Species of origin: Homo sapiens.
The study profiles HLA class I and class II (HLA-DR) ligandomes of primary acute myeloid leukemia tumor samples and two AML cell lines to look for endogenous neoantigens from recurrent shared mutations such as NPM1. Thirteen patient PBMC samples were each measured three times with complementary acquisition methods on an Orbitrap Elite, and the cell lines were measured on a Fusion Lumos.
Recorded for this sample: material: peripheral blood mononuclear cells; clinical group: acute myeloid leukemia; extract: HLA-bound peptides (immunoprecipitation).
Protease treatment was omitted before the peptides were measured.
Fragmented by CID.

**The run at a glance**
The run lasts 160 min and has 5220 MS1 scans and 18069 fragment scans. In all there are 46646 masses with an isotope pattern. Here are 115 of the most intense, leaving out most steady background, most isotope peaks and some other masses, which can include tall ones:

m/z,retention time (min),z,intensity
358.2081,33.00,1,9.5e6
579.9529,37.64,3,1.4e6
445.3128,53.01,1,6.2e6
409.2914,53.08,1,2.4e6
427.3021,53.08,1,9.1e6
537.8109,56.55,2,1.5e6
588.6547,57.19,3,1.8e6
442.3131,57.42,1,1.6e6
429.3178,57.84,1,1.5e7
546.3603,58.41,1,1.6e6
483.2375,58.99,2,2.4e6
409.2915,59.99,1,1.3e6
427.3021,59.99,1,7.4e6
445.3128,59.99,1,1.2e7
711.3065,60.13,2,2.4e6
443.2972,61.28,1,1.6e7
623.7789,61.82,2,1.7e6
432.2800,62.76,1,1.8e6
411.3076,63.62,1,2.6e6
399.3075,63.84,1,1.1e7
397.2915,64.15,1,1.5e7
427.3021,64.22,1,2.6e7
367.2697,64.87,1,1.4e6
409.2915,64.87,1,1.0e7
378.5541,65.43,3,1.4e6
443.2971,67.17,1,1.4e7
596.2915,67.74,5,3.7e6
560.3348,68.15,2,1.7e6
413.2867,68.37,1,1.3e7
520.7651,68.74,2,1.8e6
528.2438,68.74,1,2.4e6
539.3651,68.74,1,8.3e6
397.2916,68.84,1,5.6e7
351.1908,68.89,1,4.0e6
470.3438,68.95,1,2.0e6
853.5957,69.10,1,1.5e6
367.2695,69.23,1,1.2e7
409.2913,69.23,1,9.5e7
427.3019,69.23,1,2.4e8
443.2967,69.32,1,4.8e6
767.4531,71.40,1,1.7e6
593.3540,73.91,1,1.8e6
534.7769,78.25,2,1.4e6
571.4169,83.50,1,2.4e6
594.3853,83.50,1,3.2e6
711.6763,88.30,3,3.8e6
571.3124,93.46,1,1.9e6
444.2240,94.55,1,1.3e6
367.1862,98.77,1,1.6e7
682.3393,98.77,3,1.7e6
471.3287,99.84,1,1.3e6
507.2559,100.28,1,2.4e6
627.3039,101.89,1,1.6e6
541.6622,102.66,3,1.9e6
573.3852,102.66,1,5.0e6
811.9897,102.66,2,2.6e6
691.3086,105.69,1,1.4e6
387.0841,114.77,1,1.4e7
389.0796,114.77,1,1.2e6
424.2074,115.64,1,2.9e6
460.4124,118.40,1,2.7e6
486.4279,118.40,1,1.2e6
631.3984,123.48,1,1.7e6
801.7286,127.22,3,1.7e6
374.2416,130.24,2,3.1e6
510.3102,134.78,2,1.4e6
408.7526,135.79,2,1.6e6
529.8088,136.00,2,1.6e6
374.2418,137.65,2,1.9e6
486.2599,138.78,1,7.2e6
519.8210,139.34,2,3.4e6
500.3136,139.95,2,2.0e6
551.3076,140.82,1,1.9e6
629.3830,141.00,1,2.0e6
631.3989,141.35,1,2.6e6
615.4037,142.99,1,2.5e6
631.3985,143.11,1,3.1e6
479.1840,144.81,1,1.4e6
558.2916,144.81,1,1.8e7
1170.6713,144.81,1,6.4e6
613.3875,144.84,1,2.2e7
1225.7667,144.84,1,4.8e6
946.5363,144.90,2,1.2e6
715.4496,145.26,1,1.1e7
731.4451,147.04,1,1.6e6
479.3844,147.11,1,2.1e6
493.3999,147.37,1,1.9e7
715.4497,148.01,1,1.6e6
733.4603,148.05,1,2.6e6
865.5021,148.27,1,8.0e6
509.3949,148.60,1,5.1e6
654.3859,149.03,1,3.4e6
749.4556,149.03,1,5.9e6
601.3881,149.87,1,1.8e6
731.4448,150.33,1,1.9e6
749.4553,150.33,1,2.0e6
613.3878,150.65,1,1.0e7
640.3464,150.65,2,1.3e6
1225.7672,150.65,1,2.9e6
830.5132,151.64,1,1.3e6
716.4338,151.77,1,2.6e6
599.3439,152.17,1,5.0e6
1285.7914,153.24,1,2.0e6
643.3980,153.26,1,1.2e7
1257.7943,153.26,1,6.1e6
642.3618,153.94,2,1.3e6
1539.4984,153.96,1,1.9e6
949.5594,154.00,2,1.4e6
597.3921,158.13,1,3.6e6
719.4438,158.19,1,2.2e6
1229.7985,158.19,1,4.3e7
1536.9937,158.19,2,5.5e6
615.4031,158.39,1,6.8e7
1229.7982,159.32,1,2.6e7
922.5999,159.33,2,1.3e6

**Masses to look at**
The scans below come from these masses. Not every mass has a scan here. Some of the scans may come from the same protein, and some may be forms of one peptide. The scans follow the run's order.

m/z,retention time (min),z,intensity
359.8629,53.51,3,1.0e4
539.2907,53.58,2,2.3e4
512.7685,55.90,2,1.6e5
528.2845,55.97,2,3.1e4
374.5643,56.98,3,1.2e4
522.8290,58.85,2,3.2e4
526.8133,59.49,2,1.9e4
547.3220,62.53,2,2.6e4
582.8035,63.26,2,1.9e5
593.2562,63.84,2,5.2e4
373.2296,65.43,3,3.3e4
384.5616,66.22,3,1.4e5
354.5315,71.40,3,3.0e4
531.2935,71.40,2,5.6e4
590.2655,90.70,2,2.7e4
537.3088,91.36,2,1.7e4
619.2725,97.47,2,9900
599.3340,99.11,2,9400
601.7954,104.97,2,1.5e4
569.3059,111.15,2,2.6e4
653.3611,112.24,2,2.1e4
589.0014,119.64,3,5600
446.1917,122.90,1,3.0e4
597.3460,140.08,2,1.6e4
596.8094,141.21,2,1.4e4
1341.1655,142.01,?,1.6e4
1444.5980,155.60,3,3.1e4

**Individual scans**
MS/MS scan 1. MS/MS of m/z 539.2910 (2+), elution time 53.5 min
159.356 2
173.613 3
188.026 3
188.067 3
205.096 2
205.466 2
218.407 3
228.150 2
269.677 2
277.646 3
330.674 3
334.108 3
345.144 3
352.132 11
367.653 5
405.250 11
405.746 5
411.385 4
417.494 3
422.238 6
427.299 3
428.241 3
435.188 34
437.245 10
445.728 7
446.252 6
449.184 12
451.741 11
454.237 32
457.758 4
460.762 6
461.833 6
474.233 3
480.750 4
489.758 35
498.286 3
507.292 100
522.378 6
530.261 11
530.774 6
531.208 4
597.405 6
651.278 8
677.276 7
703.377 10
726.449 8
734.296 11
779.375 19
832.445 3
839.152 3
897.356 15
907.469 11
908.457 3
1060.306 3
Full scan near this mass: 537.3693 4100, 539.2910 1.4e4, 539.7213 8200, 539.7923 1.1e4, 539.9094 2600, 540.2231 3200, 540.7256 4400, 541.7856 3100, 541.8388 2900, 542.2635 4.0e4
Putative IDs:
  VAKKLGEM[Oxidation]W 99%
What each peak is: 205.096 is y1 | 334.108 is int GEM[Oxidation] | 352.132 is y2 | 422.238 is y7-CH4SO++ | 427.299 is b4 | 428.241 is b8-H2O++ | 437.245 is b8++ | 445.728 is y7-NH3++ | 454.237 is y7++ | 457.758 is y8-CH4SO++ | 480.750 is y8-H2O++ | 489.758 is y8++ | 507.292 is precursor-CH4SO++ | 522.378 is b5-H2O | 530.774 is precursor-NH3++ | 597.405 is b6 | 651.278 is y5 | 726.449 is b7 | 779.375 is y6 | 907.469 is y7

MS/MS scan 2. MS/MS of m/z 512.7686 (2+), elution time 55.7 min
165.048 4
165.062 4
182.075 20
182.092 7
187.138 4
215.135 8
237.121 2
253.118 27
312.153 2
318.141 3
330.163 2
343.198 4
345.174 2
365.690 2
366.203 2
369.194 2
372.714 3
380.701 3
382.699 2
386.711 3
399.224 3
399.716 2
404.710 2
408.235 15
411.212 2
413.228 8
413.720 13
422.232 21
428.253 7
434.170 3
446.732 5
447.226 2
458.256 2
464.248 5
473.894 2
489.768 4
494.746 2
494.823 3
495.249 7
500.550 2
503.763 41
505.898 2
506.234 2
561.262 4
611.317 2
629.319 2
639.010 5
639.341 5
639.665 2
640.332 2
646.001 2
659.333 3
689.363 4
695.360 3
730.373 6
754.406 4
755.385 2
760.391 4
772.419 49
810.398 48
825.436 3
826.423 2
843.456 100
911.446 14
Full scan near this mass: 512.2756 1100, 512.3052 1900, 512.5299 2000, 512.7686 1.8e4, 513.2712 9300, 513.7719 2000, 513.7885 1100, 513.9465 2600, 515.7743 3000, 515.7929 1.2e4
Putative IDs:
  ITDKNSLAY 99%
What each peak is: 253.118 is y2 | 312.153 is b3-H2O | 330.163 is b3 | 345.174 is int TDK | 366.203 is y3 | 386.711 is b7++ | 413.228 is b8-H2O++ | 413.720 is b8-NH3++ | 422.232 is b8++ | 447.226 is y8-H2O++ | 458.256 is b4 | 503.763 is precursor-H2O++ | 659.333 is b6 | 754.406 is b7-H2O | 772.419 is b7 | 810.398 is y7 | 826.423 is b8-NH3 | 843.456 is b8 | 911.446 is y8

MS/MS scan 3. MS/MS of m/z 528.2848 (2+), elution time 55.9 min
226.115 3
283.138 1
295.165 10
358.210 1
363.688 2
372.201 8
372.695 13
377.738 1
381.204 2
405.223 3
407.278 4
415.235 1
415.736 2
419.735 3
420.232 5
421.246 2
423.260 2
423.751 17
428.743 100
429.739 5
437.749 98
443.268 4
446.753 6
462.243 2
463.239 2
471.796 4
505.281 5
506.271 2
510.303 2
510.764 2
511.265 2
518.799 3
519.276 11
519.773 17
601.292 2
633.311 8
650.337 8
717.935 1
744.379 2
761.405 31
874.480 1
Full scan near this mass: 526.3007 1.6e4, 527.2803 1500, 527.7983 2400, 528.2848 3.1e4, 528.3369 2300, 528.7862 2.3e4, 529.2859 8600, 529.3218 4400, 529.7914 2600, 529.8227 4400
Putative IDs:
  RTFGGNKLY 99%
What each peak is: 295.165 is y2 | 372.201 is b7-H2O++ | 372.695 is b7-NH3++ | 381.204 is b7++ | 405.223 is b3 | 423.260 is y3 | 428.743 is b8-H2O++ | 437.749 is b8++ | 462.243 is b4 | 519.773 is precursor-NH3++ | 633.311 is b6 | 744.379 is b7-NH3 | 761.405 is b7 | 874.480 is b8

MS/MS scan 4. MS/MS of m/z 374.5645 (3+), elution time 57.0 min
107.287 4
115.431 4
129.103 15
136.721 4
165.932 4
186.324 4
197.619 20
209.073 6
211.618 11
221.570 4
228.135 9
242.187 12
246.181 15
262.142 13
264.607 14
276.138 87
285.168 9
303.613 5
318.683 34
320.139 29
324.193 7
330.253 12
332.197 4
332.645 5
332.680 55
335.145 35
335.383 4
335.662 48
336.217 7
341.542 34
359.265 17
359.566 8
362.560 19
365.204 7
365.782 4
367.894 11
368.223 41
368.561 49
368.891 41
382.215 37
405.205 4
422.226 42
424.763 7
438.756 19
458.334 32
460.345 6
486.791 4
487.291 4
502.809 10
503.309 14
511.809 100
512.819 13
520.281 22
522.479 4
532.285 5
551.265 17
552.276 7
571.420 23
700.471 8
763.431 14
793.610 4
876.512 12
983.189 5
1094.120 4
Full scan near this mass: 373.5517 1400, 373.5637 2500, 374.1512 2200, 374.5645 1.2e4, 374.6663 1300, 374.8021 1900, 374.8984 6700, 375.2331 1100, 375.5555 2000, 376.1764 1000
Putative IDs:
  RQHEIVLKV 99%
What each peak is: 211.618 is b3++ | 242.187 is int LK | 246.181 is y2 | 276.138 is b4++ | 285.168 is b2 | 332.680 is b5++ | 359.265 is y3 | 368.561 is precursor-H2O+++ | 368.891 is precursor-NH3+++ | 382.215 is b6++ | 405.205 is b3-NH3 | 422.226 is b3 | 438.756 is b7++ | 458.334 is y4 | 502.809 is b8++ | 551.265 is b4 | 571.420 is y5 | 700.471 is y6 | 763.431 is b6 | 876.512 is b7

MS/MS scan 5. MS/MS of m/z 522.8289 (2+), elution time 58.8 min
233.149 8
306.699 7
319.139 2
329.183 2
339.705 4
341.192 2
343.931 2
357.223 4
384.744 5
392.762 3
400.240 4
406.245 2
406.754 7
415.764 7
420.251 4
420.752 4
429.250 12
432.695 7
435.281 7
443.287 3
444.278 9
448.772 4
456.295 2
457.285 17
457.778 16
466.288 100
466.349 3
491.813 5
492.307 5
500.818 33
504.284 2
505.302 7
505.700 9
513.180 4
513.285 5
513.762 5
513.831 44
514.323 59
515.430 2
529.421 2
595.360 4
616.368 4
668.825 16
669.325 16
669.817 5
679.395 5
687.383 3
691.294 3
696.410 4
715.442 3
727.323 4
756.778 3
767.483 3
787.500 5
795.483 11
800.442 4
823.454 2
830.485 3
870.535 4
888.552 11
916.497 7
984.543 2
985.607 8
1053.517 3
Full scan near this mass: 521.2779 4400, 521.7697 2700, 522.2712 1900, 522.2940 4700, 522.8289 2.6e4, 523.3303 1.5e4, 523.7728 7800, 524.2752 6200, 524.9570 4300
Putative IDs:
  RTVVRTVTL 99%
What each peak is: 233.149 is y2 | 306.699 is b5++ | 357.223 is b3 | 406.754 is b7++ | 448.772 is b8-NH3++ | 456.295 is b4 | 457.285 is b8++ | 513.831 is precursor-H2O++ | 514.323 is precursor-NH3++ | 595.360 is b5-NH3 | 696.410 is b6-NH3 | 787.500 is y7 | 795.483 is b7-NH3 | 870.535 is y8-H2O | 888.552 is y8

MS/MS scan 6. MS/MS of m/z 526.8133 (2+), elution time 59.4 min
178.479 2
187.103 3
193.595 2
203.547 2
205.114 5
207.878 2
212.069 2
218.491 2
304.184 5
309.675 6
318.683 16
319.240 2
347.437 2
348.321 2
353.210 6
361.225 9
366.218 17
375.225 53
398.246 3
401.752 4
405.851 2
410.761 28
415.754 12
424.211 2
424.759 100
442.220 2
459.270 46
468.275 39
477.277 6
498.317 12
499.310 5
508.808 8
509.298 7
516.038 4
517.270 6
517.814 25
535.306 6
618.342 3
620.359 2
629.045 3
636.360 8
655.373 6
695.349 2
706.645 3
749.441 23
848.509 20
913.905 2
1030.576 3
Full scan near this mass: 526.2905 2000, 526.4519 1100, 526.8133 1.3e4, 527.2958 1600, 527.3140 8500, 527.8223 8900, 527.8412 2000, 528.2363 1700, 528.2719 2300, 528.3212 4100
Putative IDs:
  RLQHTLVSV 99%
What each peak is: 304.184 is y3 | 309.675 is b5-H2O++ | 318.683 is b5++ | 366.218 is b6-H2O++ | 375.225 is b6++ | 398.246 is b3 | 415.754 is b7-H2O++ | 424.759 is b7++ | 459.270 is b8-H2O++ | 468.275 is b8++ | 517.814 is precursor-H2O++ | 535.306 is b4 | 618.342 is b5-H2O | 636.360 is b5 | 655.373 is y6 | 749.441 is b6 | 848.509 is b7

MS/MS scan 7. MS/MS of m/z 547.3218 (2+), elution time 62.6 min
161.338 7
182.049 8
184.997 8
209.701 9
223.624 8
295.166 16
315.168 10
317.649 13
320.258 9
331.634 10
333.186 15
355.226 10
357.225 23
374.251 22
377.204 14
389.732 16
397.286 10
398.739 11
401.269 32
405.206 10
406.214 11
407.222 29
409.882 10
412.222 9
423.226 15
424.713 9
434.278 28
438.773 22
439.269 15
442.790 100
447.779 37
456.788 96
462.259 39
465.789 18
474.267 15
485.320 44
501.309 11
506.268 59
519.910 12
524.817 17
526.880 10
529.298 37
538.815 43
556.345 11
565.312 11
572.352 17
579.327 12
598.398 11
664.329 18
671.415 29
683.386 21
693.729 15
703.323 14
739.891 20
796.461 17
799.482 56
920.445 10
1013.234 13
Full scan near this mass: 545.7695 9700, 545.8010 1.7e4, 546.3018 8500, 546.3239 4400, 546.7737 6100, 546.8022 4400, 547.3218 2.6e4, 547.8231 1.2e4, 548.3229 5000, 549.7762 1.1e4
Putative IDs:
  RSLKSVQLY 99%
What each peak is: 295.166 is y2 | 315.168 is int SVQ | 357.225 is b3 | 423.226 is y3 | 447.779 is b8-H2O++ | 456.788 is b8++ | 485.320 is b4 | 538.815 is precursor-NH3++ | 572.352 is b5 | 671.415 is b6 | 799.482 is b7

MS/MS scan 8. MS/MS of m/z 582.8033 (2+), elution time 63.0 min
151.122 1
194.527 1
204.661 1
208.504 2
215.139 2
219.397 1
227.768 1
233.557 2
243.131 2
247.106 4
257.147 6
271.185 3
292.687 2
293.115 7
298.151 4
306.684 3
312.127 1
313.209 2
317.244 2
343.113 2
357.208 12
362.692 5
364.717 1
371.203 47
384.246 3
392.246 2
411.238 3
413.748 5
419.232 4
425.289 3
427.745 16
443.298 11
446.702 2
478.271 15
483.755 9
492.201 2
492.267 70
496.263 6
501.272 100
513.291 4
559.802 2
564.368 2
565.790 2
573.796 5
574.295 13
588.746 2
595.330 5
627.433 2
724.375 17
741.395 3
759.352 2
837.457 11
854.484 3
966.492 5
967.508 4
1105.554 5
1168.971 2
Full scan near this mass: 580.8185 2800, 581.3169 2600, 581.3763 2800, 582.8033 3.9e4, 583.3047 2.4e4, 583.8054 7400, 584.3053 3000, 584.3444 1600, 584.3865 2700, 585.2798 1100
Putative IDs: no reliable match

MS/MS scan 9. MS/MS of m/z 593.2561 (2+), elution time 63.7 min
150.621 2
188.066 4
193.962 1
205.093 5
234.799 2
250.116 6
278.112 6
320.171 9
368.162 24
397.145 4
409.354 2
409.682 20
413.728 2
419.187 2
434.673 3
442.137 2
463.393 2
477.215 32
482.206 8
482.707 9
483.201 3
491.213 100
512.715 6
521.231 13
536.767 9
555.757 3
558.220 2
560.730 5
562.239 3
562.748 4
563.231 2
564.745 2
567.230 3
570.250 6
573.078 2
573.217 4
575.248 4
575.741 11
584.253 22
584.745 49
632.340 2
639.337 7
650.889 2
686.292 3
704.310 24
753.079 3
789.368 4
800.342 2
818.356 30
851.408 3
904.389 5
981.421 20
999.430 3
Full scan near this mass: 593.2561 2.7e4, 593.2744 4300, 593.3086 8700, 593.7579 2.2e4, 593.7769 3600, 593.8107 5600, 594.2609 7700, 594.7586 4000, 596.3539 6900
Putative IDs:
  GSHDGHINYW 99%
What each peak is: 278.112 is int NY | 368.162 is y2 | 397.145 is b4 | 409.682 is b8++ | 482.206 is y3 | 482.707 is b9-NH3++ | 491.213 is b9++ | 512.715 is y8-NH3++ | 521.231 is y8++ | 564.745 is y9++ | 573.217 is b6-H2O | 584.253 is precursor-H2O++ | 584.745 is precursor-NH3++ | 686.292 is b7-H2O | 704.310 is b7 | 789.368 is y6 | 800.342 is b8-H2O | 818.356 is b8 | 904.389 is y7 | 981.421 is b9

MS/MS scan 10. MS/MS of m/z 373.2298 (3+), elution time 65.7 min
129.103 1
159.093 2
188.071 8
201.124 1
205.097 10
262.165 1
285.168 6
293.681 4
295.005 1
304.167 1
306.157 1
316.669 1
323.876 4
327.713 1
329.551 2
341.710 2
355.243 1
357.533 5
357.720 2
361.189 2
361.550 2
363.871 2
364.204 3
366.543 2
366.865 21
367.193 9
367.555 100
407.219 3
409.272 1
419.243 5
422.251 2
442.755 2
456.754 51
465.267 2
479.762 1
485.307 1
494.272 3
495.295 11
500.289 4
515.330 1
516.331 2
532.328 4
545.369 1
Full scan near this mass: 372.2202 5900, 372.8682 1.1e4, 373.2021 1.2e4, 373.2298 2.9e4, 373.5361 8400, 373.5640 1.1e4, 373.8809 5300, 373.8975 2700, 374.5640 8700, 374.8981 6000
Putative IDs:
  KTKIDIIRM 98%
What each peak is: 285.168 is b5-NH3++ | 293.681 is b5++ | 306.157 is y2 | 341.710 is b6-NH3++ | 367.555 is precursor-NH3+++ | 419.243 is y3 | 495.295 is y8++ | 532.328 is y4

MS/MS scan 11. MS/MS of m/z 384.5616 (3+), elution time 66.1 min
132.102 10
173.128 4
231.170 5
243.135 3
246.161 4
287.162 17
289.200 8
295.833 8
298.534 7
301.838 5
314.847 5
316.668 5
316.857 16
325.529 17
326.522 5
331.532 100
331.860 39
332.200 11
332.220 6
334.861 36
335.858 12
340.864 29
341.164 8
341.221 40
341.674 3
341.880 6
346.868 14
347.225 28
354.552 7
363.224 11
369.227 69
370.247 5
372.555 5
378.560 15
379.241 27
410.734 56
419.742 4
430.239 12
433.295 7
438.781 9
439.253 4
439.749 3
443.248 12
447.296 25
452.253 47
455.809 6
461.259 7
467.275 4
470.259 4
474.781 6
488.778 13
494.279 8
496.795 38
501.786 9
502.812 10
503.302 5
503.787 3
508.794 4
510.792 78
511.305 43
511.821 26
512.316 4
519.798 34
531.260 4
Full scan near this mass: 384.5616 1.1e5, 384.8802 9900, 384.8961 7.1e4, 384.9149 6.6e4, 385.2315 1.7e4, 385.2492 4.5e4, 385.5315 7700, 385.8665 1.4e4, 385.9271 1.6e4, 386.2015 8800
Putative IDs:
  RRFTMKTVL 90%
What each peak is: 132.102 is y1 | 231.170 is y2 | 332.220 is y3 | 378.560 is precursor-H2O+++ | 410.734 is b6++ | 443.248 is b3-NH3 | 452.253 is b7-H2O++ | 461.259 is b7++ | 501.786 is b8-H2O++ | 510.792 is b8++

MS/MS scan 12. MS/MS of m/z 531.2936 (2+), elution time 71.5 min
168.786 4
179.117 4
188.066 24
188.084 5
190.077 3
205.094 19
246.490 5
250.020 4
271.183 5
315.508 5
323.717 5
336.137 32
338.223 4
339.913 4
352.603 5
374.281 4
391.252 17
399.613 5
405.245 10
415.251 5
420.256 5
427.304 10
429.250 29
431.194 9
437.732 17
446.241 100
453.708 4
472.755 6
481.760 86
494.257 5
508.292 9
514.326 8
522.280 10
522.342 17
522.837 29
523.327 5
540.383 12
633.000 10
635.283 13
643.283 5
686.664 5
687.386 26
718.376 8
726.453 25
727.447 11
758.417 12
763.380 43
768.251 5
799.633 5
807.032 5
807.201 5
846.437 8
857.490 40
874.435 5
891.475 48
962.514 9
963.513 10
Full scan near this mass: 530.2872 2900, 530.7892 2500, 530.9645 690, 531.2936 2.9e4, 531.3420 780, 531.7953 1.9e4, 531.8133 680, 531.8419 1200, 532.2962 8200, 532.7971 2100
Against scan 1, this peptide measures about 15.99 Da lighter. Recurring here: scan 1's b4, b7 and y1. Moved by the same mass, divided by the ion's charge: scan 1's b8++ to 429.250, y2 to 336.137, y5 to 635.283, y6 to 763.380, y7 to 891.475.
Putative IDs:
  VAKKLGEMW 99%
What each peak is: 205.094 is y1 | 336.137 is y2 | 427.304 is b4 | 429.250 is b8++ | 431.194 is int LGEM | 437.732 is y7-NH3++ | 446.241 is y7++ | 472.755 is y8-H2O++ | 481.760 is y8++ | 540.383 is b5 | 635.283 is y5 | 726.453 is b7 | 763.380 is y6 | 857.490 is b8 | 891.475 is y7 | 962.514 is y8 | 963.513 is y8 isotope

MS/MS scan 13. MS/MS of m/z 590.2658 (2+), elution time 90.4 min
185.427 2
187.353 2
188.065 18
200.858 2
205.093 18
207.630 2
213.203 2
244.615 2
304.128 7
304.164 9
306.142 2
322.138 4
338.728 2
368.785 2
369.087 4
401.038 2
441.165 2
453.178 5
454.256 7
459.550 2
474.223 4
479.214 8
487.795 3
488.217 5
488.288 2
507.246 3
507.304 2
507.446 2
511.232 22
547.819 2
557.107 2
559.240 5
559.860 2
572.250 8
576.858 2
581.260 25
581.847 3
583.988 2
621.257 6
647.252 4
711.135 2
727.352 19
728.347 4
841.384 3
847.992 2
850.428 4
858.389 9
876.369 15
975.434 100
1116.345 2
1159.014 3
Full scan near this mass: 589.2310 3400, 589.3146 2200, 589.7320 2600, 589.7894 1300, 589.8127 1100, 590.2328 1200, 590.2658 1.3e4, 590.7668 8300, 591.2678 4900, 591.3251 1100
Putative IDs:
  GTYMGHTGAVW 99%
What each peak is: 304.128 is b3-H2O | 304.164 is y2 | 322.138 is b3 | 453.178 is b4 | 479.214 is b10-H2O++ | 488.217 is b10++ | 511.232 is y9++ | 581.260 is precursor-H2O++ | 647.252 is b6 | 727.352 is y7 | 858.389 is y8 | 876.369 is b9 | 975.434 is b10

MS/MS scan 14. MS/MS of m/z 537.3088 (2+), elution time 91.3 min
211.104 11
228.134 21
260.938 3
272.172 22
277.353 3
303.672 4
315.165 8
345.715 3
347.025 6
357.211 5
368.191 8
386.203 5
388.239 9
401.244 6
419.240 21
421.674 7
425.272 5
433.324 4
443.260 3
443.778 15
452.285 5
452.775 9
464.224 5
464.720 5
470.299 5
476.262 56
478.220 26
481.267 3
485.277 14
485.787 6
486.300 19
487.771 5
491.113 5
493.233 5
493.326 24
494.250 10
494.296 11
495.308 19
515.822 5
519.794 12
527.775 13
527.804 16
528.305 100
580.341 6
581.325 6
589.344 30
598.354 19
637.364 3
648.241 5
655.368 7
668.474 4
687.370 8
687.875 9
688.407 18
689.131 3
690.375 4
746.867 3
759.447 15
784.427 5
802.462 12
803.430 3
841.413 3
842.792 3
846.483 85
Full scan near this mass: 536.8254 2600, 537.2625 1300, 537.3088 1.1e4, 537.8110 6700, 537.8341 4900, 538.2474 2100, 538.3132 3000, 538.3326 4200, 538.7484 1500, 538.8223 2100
Putative IDs:
  NISAVAVRFP 98%
What each peak is: 211.104 is b2-NH3 | 228.134 is b2 | 315.165 is b3 | 368.191 is b4-H2O | 386.203 is b4 | 419.240 is y3 | 485.277 is b5 | 528.305 is precursor-H2O++ | 589.344 is y5 | 637.364 is b7-H2O | 655.368 is b7 | 688.407 is y6 | 759.447 is y7 | 846.483 is y8

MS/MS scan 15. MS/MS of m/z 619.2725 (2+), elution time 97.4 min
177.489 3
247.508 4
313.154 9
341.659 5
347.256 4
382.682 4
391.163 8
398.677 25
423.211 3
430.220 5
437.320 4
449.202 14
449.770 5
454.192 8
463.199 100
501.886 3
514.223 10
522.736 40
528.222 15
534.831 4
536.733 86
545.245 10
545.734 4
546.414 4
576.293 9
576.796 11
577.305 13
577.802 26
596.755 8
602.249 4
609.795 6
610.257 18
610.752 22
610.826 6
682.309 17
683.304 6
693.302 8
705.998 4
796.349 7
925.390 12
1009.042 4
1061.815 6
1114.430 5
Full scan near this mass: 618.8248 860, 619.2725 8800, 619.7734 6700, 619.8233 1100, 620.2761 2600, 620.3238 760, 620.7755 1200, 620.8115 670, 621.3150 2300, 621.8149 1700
Putative IDs:
  RSWDHNEFF 99%
What each peak is: 313.154 is y2 | 341.659 is b5++ | 391.163 is int NEF | 398.677 is b6++ | 430.220 is b3 | 454.192 is b7-H2O++ | 463.199 is b7++ | 528.222 is b4-NH3 | 536.733 is b8++ | 545.245 is b4 | 610.752 is precursor-NH3++ | 682.309 is b5 | 693.302 is y5 | 796.349 is b6 | 925.390 is b7

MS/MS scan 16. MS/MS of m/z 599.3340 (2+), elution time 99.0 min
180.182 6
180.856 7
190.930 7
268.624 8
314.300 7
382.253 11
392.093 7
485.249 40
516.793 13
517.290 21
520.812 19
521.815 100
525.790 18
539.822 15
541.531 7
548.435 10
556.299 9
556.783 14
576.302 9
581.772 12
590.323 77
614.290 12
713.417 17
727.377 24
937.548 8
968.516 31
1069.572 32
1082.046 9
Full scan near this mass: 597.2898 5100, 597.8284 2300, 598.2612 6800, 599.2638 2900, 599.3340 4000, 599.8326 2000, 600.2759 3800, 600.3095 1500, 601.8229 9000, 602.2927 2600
Putative IDs:
  KTLQLEYRF 99%
What each peak is: 485.249 is y3 | 516.793 is b8++ | 590.323 is precursor-H2O++ | 614.290 is y4 | 713.417 is b6 | 727.377 is y5 | 968.516 is y7 | 1069.572 is y8

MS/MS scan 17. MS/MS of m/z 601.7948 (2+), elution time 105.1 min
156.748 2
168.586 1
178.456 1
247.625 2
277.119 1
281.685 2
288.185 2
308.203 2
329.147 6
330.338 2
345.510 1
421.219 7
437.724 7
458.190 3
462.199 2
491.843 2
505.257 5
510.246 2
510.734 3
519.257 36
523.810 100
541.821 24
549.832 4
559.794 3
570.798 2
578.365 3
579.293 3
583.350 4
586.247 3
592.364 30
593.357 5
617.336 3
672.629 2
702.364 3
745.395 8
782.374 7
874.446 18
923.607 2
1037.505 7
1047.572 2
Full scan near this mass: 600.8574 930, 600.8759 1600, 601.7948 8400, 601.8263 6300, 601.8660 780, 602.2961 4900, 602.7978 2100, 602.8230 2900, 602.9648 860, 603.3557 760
Putative IDs:
  RTYPVQEYF 99%
What each peak is: 329.147 is y2 | 421.219 is b3 | 437.724 is b7++ | 458.190 is y3 | 510.246 is b8-H2O++ | 510.734 is b8-NH3++ | 519.257 is b8++ | 586.247 is y4 | 617.336 is b5 | 745.395 is b6 | 782.374 is y6 | 874.446 is b7 | 1037.505 is b8

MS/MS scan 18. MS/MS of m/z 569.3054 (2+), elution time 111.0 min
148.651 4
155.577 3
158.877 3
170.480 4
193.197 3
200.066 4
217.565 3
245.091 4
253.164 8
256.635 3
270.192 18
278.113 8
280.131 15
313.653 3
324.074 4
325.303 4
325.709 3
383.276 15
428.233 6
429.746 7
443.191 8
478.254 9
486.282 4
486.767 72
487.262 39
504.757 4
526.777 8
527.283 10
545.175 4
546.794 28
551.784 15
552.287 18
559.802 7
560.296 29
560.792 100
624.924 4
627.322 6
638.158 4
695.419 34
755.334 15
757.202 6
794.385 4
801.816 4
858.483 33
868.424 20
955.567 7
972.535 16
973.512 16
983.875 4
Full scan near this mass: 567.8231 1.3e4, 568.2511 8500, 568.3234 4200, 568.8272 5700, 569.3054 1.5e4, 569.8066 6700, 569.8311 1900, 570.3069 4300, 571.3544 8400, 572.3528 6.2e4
Putative IDs:
  IRLPSQYNF 99%
What each peak is: 253.164 is b2-NH3 | 270.192 is b2 | 278.113 is int YN | 280.131 is y2 | 383.276 is b3 | 429.746 is b7++ | 443.191 is y3 | 478.254 is b8-NH3++ | 486.767 is b8++ | 560.296 is precursor-H2O++ | 560.792 is precursor-NH3++ | 695.419 is b6 | 755.334 is y6 | 858.483 is b7 | 868.424 is y7 | 972.535 is b8

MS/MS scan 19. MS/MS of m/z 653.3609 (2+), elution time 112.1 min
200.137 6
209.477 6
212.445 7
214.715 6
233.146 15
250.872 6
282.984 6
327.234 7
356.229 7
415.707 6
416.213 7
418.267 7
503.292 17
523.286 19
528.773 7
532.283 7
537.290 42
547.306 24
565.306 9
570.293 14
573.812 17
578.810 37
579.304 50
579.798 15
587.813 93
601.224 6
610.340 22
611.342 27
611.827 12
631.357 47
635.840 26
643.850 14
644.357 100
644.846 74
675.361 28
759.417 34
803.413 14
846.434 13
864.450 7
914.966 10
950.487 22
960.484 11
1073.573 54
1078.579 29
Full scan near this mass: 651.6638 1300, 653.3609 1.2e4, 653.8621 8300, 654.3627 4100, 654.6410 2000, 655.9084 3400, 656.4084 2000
Putative IDs:
  NLKFQGASNLTL 99%
What each peak is: 200.137 is a2 | 233.146 is y2 | 356.229 is b3 | 416.213 is int SNLT | 503.292 is b4 | 528.773 is b10-NH3++ | 537.290 is b10++ | 547.306 is y5 | 578.810 is b11-H2O++ | 579.304 is b11-NH3++ | 587.813 is b11++ | 631.357 is b5 | 644.357 is precursor-H2O++ | 644.846 is precursor-NH3++ | 675.361 is y7 | 759.417 is b7 | 803.413 is y8 | 846.434 is b8 | 950.487 is y9 | 960.484 is b9 | 1073.573 is b10 | 1078.579 is y10

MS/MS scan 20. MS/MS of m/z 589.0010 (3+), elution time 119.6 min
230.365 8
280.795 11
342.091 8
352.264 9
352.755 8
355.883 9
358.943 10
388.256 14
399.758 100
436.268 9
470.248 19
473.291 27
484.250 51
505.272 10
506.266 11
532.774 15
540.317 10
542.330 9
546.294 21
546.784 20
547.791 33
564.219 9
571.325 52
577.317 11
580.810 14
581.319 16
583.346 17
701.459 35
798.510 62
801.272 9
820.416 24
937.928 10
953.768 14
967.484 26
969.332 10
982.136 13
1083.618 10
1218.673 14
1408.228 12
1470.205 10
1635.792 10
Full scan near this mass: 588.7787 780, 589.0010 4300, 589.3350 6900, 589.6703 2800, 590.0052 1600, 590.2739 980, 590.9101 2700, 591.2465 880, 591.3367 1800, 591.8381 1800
Putative IDs:
  KKGIDYDFPSLILQK 90%
What each peak is: 388.256 is y3 | 399.758 is y7++ | 473.291 is y8++ | 484.250 is b8++ | 532.774 is b9++ | 542.330 is b5 | 701.459 is y6 | 798.510 is y7 | 820.416 is b7 | 967.484 is b8

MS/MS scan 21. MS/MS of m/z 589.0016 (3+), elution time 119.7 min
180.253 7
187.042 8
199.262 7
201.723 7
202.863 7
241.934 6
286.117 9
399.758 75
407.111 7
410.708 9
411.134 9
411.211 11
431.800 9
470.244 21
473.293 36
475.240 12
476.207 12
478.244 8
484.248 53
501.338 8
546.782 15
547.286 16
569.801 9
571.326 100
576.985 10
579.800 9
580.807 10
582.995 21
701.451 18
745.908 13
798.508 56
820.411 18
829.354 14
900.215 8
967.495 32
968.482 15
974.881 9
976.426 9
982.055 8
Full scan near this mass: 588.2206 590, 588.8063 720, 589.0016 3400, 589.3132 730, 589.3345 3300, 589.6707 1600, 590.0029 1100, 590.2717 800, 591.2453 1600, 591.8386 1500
The same precursor as scan 20 and at about the same time. Recurring here: that scan's b7, b8, b8++, y6, y7, y7++ and y8++.
Putative IDs:
  KKGIDYDFPSLILQK 90%
What each peak is: 399.758 is y7++ | 410.708 is b7++ | 473.293 is y8++ | 475.240 is b8-H2O++ | 484.248 is b8++ | 501.338 is y4 | 582.995 is precursor-H2O+++ | 701.451 is y6 | 745.908 is b13++ | 798.508 is y7 | 820.411 is b7 | 967.495 is b8

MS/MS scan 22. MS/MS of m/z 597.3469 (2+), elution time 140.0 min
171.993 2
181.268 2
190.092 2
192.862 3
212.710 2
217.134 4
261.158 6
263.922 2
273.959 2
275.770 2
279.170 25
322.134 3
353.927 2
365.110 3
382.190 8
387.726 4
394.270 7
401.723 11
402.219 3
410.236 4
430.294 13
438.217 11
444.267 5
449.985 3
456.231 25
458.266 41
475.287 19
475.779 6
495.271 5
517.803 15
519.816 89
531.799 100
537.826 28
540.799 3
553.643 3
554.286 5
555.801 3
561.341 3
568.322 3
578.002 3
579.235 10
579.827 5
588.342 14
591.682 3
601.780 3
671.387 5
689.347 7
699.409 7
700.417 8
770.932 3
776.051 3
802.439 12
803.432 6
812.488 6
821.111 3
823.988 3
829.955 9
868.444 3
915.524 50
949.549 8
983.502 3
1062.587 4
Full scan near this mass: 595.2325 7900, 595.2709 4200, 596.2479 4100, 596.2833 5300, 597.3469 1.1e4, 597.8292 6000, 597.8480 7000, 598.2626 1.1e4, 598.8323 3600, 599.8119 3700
Putative IDs:
  MIHLGHILFL 99%
What each peak is: 217.134 is a2 | 261.158 is y2-H2O | 279.170 is y2 | 382.190 is b3 | 401.723 is b7++ | 458.266 is b8++ | 475.287 is y8++ | 495.271 is b4 | 531.799 is b9++ | 588.342 is precursor-H2O++ | 689.347 is b6 | 699.409 is y6 | 802.439 is b7 | 812.488 is y7 | 915.524 is b8 | 949.549 is y8 | 1062.587 is b9

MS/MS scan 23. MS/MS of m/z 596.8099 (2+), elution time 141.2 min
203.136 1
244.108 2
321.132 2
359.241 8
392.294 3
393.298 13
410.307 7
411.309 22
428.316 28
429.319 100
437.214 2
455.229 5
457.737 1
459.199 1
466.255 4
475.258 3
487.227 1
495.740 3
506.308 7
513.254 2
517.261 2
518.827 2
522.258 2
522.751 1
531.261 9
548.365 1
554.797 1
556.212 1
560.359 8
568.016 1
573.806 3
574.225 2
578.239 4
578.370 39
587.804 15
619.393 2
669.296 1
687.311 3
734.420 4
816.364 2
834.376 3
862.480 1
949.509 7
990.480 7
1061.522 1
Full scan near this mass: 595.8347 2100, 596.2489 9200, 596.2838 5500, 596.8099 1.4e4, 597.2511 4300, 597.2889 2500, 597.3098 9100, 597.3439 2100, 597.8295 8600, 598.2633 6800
Putative IDs:
  GWSQDLFRAL 99%
What each peak is: 244.108 is b2 | 359.241 is y3 | 459.199 is b4 | 466.255 is y8-H2O++ | 475.258 is y8++ | 487.227 is b8-NH3++ | 495.740 is b8++ | 506.308 is y4 | 522.258 is b9-H2O++ | 522.751 is b9-NH3++ | 531.261 is b9++ | 556.212 is b5-H2O | 574.225 is b5 | 587.804 is precursor-H2O++ | 619.393 is y5 | 669.296 is b6-H2O | 687.311 is b6 | 734.420 is y6 | 816.364 is b7-H2O | 834.376 is b7 | 862.480 is y7 | 949.509 is y8 | 990.480 is b8 | 1061.522 is b9

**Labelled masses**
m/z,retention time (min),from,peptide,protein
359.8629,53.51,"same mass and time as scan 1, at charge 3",VAKKLGEM[Oxidation]W,HMGB1 (or a close relative)
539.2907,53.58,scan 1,VAKKLGEM[Oxidation]W,HMGB1 (or a close relative)
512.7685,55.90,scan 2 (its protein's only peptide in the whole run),ITDKNSLAY,CWC22 (rests on one peptide)
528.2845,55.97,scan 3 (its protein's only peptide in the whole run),RTFGGNKLY,GNPAT (rests on one peptide)
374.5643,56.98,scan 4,RQHEIVLKV,NUP133
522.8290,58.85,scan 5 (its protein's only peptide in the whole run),RTVVRTVTL,ZC3H11A (or a close relative) (rests on one peptide)
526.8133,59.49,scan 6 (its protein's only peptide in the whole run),RLQHTLVSV,KBTBD4 (rests on one peptide)
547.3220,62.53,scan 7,RSLKSVQLY,CPNE8
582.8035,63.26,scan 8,unassigned,-
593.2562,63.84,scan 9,GSHDGHINYW,WDR1
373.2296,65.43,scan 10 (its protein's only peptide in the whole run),KTKIDIIRM,PKN1 (rests on one peptide)
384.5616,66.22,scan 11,RRFTMKTVL,CSNK1A1L (or a close relative)
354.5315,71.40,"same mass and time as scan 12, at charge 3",VAKKLGEMW,HMGB1 (or a close relative)
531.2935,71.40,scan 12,VAKKLGEMW,HMGB1 (or a close relative)
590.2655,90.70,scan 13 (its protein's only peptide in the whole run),GTYMGHTGAVW,EIF3I (rests on one peptide)
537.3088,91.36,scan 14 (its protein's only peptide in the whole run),NISAVAVRFP,PLXND1 (rests on one peptide)
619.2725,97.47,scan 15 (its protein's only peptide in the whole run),RSWDHNEFF,KDM1B (rests on one peptide)
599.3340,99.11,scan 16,KTLQLEYRF,CPNE1
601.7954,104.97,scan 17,RTYPVQEYF,DHX9
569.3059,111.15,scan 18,IRLPSQYNF,NUP210
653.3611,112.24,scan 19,NLKFQGASNLTL,DDX18
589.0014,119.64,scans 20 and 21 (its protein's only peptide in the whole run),KKGIDYDFPSLILQK,NIFK (rests on one peptide)
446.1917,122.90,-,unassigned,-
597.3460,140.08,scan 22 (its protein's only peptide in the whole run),MIHLGHILFL,HCST (rests on one peptide)
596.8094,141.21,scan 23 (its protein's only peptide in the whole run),GWSQDLFRAL,NDUFAF2 (rests on one peptide)
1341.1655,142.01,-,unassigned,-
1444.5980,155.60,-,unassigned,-